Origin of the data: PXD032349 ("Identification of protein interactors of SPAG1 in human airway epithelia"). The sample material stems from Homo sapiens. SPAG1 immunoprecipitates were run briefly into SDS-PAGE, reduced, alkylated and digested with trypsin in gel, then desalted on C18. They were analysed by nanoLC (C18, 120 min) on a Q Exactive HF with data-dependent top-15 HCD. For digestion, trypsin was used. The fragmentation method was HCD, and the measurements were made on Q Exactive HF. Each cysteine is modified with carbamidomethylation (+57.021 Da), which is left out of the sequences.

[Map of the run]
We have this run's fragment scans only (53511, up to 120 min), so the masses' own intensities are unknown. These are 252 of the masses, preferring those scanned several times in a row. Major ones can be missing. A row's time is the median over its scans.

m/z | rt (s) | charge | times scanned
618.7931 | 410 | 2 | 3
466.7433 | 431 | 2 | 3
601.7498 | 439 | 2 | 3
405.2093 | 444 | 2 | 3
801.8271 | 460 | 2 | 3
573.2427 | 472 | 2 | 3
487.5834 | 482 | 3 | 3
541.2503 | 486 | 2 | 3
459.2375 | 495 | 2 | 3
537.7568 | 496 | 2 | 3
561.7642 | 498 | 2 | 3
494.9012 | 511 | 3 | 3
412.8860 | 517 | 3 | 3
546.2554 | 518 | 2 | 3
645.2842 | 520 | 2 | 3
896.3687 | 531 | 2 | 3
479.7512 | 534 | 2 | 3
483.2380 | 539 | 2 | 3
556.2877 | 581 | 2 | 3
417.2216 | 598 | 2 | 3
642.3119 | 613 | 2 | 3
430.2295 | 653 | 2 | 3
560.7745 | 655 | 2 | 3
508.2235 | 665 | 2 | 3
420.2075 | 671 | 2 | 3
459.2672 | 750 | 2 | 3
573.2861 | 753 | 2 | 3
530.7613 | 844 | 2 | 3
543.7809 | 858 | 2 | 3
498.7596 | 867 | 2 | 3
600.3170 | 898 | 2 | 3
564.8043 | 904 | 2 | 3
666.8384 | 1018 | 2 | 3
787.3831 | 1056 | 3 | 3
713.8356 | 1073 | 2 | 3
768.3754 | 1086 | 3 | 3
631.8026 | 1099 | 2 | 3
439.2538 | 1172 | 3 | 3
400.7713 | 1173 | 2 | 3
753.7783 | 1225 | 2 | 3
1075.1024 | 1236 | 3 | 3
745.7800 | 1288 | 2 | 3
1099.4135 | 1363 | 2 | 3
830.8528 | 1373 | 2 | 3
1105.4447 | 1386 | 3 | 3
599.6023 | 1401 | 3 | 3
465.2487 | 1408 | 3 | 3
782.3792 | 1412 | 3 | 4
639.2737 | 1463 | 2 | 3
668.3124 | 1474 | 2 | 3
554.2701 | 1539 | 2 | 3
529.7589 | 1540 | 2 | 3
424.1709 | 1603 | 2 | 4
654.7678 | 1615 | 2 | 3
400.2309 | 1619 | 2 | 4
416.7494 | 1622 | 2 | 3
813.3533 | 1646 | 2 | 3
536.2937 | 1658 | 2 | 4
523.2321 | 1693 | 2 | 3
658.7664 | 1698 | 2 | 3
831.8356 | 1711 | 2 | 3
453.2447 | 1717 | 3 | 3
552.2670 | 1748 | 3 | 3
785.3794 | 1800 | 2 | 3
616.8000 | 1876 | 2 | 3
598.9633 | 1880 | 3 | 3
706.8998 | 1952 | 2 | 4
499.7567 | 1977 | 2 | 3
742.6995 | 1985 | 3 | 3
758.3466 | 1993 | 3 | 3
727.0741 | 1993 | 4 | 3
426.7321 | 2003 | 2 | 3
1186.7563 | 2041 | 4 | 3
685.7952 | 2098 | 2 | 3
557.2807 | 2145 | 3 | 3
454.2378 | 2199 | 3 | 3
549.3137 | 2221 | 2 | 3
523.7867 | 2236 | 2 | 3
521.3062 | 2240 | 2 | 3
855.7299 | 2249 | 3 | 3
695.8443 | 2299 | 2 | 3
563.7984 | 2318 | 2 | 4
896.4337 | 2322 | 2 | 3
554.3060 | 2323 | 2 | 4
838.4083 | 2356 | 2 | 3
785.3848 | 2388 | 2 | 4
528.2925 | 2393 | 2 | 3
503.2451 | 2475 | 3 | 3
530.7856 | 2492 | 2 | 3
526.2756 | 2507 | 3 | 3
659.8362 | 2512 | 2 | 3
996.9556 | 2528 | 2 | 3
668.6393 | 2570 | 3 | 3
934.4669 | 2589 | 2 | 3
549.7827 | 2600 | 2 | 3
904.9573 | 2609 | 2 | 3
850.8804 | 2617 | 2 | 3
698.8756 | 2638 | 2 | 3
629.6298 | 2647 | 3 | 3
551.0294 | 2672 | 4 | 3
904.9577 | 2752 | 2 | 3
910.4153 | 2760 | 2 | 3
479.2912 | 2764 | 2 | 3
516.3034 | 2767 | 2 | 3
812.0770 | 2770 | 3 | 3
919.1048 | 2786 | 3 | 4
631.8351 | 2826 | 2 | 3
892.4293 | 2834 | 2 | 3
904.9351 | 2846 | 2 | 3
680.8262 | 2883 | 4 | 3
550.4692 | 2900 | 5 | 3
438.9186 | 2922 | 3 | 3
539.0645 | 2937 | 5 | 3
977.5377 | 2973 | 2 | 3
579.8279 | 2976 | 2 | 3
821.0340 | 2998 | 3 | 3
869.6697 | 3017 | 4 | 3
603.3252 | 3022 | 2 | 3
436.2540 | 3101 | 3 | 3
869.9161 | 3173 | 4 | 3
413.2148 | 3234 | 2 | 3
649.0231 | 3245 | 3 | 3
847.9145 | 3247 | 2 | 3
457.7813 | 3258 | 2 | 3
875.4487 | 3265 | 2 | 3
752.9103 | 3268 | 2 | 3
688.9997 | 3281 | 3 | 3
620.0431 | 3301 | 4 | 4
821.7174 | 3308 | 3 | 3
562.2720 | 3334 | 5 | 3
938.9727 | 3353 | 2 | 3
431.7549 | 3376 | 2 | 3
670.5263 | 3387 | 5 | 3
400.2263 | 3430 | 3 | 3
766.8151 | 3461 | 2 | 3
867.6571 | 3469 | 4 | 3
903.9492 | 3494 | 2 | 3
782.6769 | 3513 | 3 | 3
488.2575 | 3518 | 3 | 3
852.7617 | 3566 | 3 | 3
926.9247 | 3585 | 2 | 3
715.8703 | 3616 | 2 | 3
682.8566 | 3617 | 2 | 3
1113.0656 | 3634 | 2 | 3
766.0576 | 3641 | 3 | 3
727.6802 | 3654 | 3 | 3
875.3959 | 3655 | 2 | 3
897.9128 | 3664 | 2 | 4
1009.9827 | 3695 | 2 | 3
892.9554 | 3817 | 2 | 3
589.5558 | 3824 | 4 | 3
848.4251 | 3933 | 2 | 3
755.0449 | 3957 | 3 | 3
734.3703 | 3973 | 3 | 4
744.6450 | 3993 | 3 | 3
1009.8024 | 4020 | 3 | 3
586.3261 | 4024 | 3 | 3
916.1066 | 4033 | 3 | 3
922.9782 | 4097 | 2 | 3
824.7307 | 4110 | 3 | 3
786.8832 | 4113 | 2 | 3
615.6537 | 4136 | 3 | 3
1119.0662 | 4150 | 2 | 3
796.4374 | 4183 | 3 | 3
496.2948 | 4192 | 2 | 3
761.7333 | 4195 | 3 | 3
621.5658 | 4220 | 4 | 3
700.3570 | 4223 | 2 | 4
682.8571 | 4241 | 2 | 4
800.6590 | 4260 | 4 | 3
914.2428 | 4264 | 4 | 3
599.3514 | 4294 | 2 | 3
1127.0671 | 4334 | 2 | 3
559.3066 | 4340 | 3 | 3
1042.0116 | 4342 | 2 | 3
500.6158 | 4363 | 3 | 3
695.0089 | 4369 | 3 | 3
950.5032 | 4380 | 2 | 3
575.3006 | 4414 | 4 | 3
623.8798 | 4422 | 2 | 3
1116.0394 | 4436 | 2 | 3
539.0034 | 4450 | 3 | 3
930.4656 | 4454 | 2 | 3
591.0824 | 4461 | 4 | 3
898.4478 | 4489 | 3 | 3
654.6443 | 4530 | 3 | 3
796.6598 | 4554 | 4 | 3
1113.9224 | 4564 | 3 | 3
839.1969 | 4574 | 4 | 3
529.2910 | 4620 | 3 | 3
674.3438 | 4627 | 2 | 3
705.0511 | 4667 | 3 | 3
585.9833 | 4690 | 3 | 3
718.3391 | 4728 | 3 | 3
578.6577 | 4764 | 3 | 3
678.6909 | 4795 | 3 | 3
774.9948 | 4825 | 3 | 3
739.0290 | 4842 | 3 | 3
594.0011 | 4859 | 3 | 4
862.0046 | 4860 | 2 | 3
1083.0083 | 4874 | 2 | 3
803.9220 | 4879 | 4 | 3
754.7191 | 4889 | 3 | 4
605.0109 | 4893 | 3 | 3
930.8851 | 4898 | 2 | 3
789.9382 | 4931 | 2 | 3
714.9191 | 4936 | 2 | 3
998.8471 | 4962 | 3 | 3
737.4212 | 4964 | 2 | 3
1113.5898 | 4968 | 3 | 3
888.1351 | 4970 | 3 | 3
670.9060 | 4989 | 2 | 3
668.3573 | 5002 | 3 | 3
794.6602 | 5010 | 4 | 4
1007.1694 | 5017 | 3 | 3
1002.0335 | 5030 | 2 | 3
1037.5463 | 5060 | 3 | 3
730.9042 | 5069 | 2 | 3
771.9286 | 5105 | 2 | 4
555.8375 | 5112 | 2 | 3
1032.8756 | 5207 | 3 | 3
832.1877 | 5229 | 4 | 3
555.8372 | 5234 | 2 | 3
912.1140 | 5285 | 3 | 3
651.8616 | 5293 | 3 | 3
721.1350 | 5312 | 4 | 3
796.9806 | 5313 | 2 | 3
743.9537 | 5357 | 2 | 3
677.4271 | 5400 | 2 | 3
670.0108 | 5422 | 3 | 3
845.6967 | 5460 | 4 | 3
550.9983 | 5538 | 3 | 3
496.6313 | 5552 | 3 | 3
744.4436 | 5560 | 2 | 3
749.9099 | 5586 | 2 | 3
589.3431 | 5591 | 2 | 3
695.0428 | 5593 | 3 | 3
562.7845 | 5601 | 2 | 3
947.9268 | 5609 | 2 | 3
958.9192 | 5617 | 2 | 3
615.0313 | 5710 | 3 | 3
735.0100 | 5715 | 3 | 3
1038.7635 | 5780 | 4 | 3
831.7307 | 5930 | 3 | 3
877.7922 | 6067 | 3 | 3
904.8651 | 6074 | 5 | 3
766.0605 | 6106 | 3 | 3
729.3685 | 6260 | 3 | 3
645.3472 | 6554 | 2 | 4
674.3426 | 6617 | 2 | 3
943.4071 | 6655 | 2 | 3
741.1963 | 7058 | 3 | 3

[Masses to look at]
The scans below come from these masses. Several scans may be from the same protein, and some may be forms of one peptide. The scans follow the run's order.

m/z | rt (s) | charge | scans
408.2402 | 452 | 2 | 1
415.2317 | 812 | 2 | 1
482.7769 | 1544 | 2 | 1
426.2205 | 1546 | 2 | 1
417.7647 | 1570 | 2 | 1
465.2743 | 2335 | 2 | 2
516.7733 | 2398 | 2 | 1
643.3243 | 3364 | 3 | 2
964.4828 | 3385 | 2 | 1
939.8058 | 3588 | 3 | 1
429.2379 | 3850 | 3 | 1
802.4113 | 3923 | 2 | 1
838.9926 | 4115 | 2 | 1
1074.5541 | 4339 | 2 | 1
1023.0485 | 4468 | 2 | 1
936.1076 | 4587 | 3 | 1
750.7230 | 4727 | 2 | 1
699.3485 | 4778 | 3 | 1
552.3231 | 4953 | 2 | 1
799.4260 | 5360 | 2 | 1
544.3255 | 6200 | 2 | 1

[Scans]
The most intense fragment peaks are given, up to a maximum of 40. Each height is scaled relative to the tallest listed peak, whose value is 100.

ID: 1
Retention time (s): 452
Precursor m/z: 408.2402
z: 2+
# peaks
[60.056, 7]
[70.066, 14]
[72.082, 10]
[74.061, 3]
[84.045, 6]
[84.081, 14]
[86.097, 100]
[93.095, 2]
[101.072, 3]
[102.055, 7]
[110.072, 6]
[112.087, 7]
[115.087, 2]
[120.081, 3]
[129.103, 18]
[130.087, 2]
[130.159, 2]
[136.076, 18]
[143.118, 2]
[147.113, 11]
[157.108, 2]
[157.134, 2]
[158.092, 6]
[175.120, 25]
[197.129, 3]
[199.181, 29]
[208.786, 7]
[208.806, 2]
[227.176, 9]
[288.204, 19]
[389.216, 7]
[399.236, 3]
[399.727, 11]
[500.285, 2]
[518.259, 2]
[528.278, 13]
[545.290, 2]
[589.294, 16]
Peptide call: unassigned

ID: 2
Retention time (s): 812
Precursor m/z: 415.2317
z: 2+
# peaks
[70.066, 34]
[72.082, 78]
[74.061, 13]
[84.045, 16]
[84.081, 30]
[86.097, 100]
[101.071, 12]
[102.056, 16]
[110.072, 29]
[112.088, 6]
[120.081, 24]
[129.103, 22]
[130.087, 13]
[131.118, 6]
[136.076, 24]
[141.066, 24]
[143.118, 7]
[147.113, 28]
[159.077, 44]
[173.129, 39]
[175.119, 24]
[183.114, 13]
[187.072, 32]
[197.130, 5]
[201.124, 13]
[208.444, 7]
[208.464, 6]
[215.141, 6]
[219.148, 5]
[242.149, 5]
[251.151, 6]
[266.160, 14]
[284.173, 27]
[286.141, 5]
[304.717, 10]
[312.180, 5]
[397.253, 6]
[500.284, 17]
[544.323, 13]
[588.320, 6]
Peptide call: TPSFHIK - 80%; or none of these - 20%
Fragment ions: 147.11: y1; 397.25: y3; 544.32: y4; 286.14: b3; 129.10: y1-18; 130.09: y1-17; 74.06: a1; 70.07: immonium P; 84.08: immonium K-17; 86.10: immonium L/I; 110.07: immonium H; 120.08: immonium F

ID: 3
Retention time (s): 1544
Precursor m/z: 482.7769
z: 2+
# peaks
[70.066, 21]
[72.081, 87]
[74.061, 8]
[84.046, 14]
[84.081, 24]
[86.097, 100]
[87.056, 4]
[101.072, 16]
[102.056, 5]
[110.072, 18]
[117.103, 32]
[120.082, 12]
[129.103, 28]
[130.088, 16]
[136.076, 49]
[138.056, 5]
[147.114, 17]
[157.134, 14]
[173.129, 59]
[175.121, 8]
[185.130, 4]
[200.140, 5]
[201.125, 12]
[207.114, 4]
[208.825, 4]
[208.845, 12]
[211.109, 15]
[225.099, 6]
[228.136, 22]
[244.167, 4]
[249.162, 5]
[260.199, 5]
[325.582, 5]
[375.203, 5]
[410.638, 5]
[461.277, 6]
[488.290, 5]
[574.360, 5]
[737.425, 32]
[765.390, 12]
Peptide call: VQYINSIK - 99%
Fragment ions: 147.11: y1; 260.20: y2; 461.28: y4; 574.36: y5; 737.43: y6; 228.14: b2; 129.10: y1-18; 130.09: y1-17; 211.11: b2-17; 200.14: a2; 173.13: int SI-28; 201.13: int SI; 72.08: immonium V; 84.05: immonium Q-17; 84.08: immonium K-17; 86.10: immonium L/I; 87.06: immonium N; 101.07: immonium Q; 136.08: immonium Y

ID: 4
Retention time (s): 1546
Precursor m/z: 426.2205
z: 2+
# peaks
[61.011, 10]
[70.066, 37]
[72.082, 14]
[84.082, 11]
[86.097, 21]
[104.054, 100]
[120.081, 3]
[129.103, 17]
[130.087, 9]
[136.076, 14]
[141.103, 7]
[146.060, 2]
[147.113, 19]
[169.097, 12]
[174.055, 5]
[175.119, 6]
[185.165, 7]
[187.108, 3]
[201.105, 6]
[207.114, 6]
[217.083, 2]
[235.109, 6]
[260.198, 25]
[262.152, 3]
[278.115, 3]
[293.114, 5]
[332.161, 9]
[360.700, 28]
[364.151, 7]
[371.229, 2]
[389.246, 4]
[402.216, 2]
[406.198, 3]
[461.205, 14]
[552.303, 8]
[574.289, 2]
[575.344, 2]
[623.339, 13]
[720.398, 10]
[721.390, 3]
Peptide call: MPAYELK - 99%
Fragment ions: 147.11: y1; 260.20: y2; 389.25: y3; 552.30: y4; 623.34: y5; 720.40: y6; 360.70: y6^2; 129.10: y1-18; 130.09: y1-17; 371.23: y3-18; 201.11: a2; 141.10: int PA-28; 169.10: int PA; 207.11: int AY-28; 235.11: int AY; 293.11: int YE; 332.16: int PAY; 364.15: int AYE; 406.20: int YEL; 461.21: int PAYE; 574.29: int PAYEL; 70.07: immonium P; 84.08: immonium K-17; 86.10: immonium L/I; 104.05: immonium M; 136.08: immonium Y

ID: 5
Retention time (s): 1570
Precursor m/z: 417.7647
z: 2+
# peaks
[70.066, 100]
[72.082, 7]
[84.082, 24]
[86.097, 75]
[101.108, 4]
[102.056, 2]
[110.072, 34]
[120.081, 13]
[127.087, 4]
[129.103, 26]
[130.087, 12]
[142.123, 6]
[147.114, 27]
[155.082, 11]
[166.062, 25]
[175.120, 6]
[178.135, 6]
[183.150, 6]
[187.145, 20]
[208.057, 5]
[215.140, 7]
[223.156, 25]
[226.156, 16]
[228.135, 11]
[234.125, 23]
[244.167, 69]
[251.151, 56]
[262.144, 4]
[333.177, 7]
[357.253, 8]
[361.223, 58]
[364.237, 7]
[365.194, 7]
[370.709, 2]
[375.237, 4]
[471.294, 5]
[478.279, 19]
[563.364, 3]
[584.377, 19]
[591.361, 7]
Peptide call: LHLNLPK - 99%
Fragment ions: 147.11: y1; 244.17: y2; 357.25: y3; 471.29: y4; 584.38: y5; 361.22: y6^2; 251.15: b2; 364.24: b3; 478.28: b4; 591.36: b5; 129.10: y1-18; 130.09: y1-17; 226.16: y2-18; 223.16: a2; 228.14: int LN; 365.19: int HLN; 70.07: immonium P; 84.08: immonium K-17; 86.10: immonium L/I; 101.11: immonium K; 110.07: immonium H

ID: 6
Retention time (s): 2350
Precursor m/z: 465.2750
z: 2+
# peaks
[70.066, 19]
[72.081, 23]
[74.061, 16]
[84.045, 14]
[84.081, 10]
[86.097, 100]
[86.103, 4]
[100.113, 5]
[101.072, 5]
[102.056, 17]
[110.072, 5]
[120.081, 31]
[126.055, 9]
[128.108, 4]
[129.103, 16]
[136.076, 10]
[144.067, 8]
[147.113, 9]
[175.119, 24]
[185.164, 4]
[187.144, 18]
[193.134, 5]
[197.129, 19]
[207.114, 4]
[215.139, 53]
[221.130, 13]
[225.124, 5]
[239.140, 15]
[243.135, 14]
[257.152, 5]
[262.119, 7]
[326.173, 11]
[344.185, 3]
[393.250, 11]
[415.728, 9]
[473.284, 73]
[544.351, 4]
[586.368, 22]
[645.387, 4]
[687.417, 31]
Peptide call: ELTLGQIR - 99%
Fragment ions: 175.12: y1; 473.28: y4; 586.37: y5; 687.42: y6; 243.14: b2; 344.19: b3; 225.12: b2-18; 326.17: b3-18; 102.06: a1; 215.14: a2; 74.06: immonium T; 84.05: immonium E-18; 86.10: immonium L/I; 101.07: immonium Q

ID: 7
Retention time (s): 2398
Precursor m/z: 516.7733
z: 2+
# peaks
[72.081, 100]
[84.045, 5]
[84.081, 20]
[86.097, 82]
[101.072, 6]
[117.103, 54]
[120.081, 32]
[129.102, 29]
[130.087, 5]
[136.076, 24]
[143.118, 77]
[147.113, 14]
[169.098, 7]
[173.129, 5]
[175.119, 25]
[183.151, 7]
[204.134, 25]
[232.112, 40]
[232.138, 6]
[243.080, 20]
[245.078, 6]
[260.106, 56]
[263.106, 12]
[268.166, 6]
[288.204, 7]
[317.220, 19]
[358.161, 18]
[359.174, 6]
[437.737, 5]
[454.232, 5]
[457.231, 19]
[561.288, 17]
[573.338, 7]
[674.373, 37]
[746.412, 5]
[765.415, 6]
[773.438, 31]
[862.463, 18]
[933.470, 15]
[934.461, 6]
Peptide call: VCVIDEIGK - 99%
Fragment ions: 147.11: y1; 204.13: y2; 317.22: y3; 561.29: y5; 674.37: y6; 773.44: y7; 933.47: y8; 260.11: b2; 359.17: b3; 129.10: y1-18; 130.09: y1-17; 232.11: a2; 245.08: int DE; 358.16: int IDE; 457.23: int VIDE; 72.08: immonium V; 84.05: immonium E-18; 84.08: immonium K-17; 86.10: immonium L/I

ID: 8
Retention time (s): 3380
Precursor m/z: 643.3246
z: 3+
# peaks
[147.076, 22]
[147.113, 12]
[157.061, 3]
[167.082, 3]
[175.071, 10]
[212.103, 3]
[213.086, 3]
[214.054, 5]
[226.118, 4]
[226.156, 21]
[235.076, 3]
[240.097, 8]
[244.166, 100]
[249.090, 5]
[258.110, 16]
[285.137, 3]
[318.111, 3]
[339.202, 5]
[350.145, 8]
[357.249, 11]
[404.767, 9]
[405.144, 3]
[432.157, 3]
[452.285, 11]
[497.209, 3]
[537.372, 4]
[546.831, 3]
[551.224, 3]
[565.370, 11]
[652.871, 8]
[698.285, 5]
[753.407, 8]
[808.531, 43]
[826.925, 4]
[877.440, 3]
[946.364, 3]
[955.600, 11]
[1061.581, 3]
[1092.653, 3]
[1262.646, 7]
Peptide call: SSTM(ox)SNPDHFPQLLLPK - 99%
Fragment ions: 147.11: y1; 244.17: y2; 357.25: y3; 808.53: y7; 404.77: y7^2; 955.60: y8; 1092.65: y9; 546.83: y9^2; 652.87: y11^2; 753.41: y13^2; 826.93: y14^2; 175.07: b2; 226.16: y2-18; 157.06: b2-18; 258.11: b3-18; 405.14: b4-18; 147.08: a2; 212.10: int NP; 213.09: int PD; 226.12: int PQ; 235.08: int M(ox)S; 249.09: int TM(ox); 339.20: int PQL; 350.15: int PDH; 452.29: int PQLL; 565.37: int PQLLL

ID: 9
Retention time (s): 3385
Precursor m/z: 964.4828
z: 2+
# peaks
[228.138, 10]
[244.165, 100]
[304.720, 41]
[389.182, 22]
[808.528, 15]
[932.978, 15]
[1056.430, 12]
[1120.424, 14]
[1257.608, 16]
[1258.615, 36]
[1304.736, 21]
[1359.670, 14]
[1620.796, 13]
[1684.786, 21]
Peptide call: SSTM(ox)SNPDHFPQLLLPK - 60%; or none of these - 40%
Fragment ions: 244.17: y2; 808.53: y7; 1304.74: y11; 1120.42: b10; 1684.79: b15; 1056.43: b10-64; 1620.80: b15-64

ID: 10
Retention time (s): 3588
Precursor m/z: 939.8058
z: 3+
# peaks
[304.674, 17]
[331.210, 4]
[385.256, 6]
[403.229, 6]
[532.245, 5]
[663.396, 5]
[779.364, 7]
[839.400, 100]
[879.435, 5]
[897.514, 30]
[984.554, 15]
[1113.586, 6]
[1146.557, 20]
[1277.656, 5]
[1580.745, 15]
Peptide call: M(ox)PEANQLHLPNLNSQESPGTASVPLR at M+1 - 55%; or none of these - 45%
Fragment ions: 385.26: y3; 897.51: y9; 984.55: y10; 1113.59: y11; 1277.66: y24-18^2; 779.36: b14-18^2

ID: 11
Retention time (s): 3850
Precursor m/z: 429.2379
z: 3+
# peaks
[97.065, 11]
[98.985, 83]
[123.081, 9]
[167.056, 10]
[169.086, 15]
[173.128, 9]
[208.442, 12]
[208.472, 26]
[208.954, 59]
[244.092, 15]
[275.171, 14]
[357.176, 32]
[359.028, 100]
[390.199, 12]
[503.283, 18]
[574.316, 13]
Peptide call: NEILEIALDQK - 99%
Fragment ions: 275.17: y2; 390.20: y3; 503.28: y4; 574.32: y5; 244.09: b2; 357.18: b3

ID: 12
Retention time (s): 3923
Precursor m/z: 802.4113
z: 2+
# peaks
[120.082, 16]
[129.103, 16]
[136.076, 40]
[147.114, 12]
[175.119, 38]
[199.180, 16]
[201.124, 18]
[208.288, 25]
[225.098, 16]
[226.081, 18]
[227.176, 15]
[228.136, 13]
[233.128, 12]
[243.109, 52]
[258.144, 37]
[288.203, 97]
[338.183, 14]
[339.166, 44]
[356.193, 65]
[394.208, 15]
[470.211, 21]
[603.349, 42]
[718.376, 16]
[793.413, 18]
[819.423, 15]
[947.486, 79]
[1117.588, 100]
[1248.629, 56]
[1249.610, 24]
Peptide call: QNLMGIQTDSIDLR - 99%
Fragment ions: 175.12: y1; 288.20: y2; 603.35: y5; 718.38: y6; 819.42: y7; 947.49: y8; 1117.59: y10; 1248.63: y11; 243.11: b2; 356.19: b3; 225.10: b2-18; 226.08: b2-17; 338.18: b3-18; 339.17: b3-17; 470.21: b4-17; 793.41: parent-18^2; 201.12: int SI; 228.14: int NL

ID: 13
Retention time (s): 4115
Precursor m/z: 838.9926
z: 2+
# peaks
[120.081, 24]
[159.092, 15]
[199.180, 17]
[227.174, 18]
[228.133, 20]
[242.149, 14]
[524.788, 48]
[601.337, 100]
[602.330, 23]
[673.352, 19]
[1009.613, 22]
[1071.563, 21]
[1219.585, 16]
Peptide call: LQGQQLPVVLPPIM(ox)K - 60%; or none of these - 40%
Fragment ions: 601.34: y5; 1009.61: y9; 242.15: b2

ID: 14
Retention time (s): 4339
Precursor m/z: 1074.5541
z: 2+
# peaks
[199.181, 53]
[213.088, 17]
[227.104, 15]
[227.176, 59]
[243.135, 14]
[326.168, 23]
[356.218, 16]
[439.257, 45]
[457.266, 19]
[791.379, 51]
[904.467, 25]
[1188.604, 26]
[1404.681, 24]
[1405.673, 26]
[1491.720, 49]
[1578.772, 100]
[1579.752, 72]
Peptide call: ILETLSSSEGNILEDESAIK - 90%
Fragment ions: 791.38: y7; 904.47: y8; 1188.60: y11; 1404.68: y13; 1491.72: y14; 227.18: b2; 356.22: b3; 457.27: b4; 439.26: b4-18; 199.18: a2; 243.14: int LE; 1405.67: y13+i

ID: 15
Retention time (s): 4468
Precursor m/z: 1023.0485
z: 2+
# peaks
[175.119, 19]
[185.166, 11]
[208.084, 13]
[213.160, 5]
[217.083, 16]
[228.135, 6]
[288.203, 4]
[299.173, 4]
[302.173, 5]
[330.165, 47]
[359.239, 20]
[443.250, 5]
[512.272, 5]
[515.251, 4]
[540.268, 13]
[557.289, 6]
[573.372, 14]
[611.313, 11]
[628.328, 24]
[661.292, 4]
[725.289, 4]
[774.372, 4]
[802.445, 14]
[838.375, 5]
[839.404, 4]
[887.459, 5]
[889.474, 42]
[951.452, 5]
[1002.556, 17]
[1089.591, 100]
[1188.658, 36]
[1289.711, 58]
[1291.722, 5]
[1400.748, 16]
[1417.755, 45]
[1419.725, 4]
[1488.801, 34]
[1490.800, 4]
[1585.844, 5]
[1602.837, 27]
Peptide call: TDILNAQTVSLSNDTIAIR - 99%
Fragment ions: 175.12: y1; 288.20: y2; 359.24: y3; 573.37: y5; 802.45: y7; 889.47: y8; 1002.56: y9; 1089.59: y10; 1188.66: y11; 1289.71: y12; 1417.76: y13; 1488.80: y14; 1602.84: y15; 217.08: b2; 330.17: b3; 443.25: b4; 557.29: b5; 628.33: b6; 1400.75: y13-17; 540.27: b5-17; 302.17: a3; 228.14: int LN; 299.17: int LNA

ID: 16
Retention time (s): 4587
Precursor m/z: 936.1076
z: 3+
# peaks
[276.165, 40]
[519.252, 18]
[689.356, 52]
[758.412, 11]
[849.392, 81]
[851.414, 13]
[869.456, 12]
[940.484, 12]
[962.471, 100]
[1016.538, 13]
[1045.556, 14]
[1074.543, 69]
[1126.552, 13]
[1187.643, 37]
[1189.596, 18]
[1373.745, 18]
Peptide call: LGTM(ox)VHTLAWNDTCNILCGLQDTR at M+1 - 75%; or LGTM(ox)VHTLAWN(deam)DTCNILCGLQDTR - 10%
Either deamidation, or the instrument picked a heavier isotope.
Fragment ions for the leading candidate: 276.17: y2; 519.25: y4; 689.36: y6; 849.39: y7; 962.47: y8; 1189.60: y10; 869.46: b8; 940.48: b9

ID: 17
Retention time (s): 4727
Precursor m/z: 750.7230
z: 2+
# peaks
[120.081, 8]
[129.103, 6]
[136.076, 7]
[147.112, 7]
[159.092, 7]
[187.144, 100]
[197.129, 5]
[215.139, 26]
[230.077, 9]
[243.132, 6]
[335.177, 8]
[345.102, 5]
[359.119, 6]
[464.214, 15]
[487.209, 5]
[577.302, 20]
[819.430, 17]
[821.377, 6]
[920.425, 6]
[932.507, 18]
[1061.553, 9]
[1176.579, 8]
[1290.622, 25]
Peptide call: unassigned

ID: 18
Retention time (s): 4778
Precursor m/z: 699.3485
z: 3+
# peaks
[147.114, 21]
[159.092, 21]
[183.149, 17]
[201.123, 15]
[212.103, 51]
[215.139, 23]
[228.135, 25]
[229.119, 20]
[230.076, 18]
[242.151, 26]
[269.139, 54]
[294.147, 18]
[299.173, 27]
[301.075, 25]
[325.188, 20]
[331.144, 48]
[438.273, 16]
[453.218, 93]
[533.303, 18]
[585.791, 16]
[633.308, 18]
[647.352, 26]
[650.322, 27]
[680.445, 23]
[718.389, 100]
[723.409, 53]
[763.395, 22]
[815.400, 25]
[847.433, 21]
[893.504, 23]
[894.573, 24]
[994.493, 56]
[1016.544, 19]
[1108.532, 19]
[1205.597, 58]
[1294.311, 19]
Peptide call: AVCLIEEISSTEIQVEM(ox)K at M+1 - 85%; or none of these - 15%
Fragment ions: 147.11: y1; 294.15: y2; 650.32: y5; 763.40: y6; 331.14: b3; 815.40: b7

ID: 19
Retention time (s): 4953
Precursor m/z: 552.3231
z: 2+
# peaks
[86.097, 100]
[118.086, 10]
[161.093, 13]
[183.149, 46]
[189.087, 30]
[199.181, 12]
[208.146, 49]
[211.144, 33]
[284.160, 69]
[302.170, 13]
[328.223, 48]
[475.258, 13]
Peptide call: STLIITM(ox)PLV - 99%
Fragment ions: 118.09: y1; 328.22: y3; 475.26: y4; 189.09: b2; 302.17: b3; 284.16: b3-18; 161.09: a2; 183.15: int PL-28; 211.14: int PL; 86.10: immonium L/I

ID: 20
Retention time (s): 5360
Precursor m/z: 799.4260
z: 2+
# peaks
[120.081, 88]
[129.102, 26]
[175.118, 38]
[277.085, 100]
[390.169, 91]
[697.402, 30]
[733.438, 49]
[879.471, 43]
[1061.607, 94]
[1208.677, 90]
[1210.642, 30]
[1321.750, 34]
Peptide call: M(ox)ELFSQLFIQAVR - 90%
Fragment ions: 175.12: y1; 733.44: y6; 1061.61: y9; 1208.68: y10; 1321.75: y11; 277.09: b2; 390.17: b3; 120.08: immonium F

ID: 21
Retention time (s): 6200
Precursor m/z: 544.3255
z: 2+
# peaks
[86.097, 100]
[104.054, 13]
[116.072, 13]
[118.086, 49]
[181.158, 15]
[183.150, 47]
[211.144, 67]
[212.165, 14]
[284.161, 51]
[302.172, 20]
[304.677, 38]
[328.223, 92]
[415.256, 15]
Against scan 19, this peptide measures about 16.00 Da lighter. Recurring here: scan 19's b3, y1 and y3.
Peptide call: STLIITMPLV - 90%
Fragment ions: 118.09: y1; 328.22: y3; 302.17: b3; 415.26: b4; 284.16: b3-18; 183.15: int PL-28; 211.14: int PL; 86.10: immonium L/I; 104.05: immonium M

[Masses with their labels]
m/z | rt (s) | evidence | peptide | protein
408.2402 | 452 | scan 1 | unassigned | -
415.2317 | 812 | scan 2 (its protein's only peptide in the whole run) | TPSFHIK (uncertain) | OPHN1, if the peptide is right (rests on one peptide)
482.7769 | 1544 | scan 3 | VQYINSIK | IFT80
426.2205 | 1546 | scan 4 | MPAYELK | PIH1D2
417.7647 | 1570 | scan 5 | LHLNLPK | PIH1D2
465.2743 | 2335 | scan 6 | ELTLGQIR | PIH1D2
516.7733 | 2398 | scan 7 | VCVIDEIGK | NTPCR
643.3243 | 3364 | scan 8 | SSTM(ox)SNPDHFPQLLLPK | PIH1D2
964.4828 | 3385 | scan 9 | SSTM(ox)SNPDHFPQLLLPK (uncertain) | PIH1D2, if the peptide is right
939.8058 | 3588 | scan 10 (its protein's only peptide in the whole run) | M(ox)PEANQLHLPNLNSQESPGTASVPLR at M+1 (uncertain) | LIMCH1, if the peptide is right (rests on one peptide)
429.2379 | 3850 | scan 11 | NEILEIALDQK | IFT80
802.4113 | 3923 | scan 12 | QNLMGIQTDSIDLR | PIH1D2
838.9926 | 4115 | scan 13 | LQGQQLPVVLPPIM(ox)K (uncertain) | ITSN2, if the peptide is right
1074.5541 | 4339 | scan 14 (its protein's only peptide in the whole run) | ILETLSSSEGNILEDESAIK | DNAH12 (rests on one peptide)
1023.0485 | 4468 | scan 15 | TDILNAQTVSLSNDTIAIR | IFT80
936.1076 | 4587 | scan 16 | LGTM(ox)VHTLAWNDTCNILCGLQDTR at M+1 (uncertain) | IFT80
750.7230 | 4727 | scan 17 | unassigned | -
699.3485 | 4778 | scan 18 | AVCLIEEISSTEIQVEM(ox)K at M+1 | PIH1D2
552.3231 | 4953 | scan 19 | STLIITM(ox)PLV | PIH1D2
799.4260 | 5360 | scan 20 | M(ox)ELFSQLFIQAVR | NTPCR
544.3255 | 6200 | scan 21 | STLIITMPLV | PIH1D2

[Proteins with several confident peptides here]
- Scans 3, 11, 15 and 16: 4 peptides of Intraflagellar transport protein 80 homolog (IFT80, Q9P2H3). These scans cover residues 414-432, 461-471, 505-528 and 646-653 of its 777 residues.
- Scans 4, 5, 6, 8, 12, 18, 19 and 21: 7 peptides of PIH1 domain-containing protein 2 (PIH1D2, Q8WWB5). These scans cover residues 164-177, 183-207, 214-238, 284-290 and 306-315 of its 315 residues. Scan 9 may belong here too.
- Scans 7 and 20: 2 peptides of Cancer-related nucleoside-triphosphatase (NTPCR, Q9BSD7). These scans cover residues 109-130 of its 190 residues.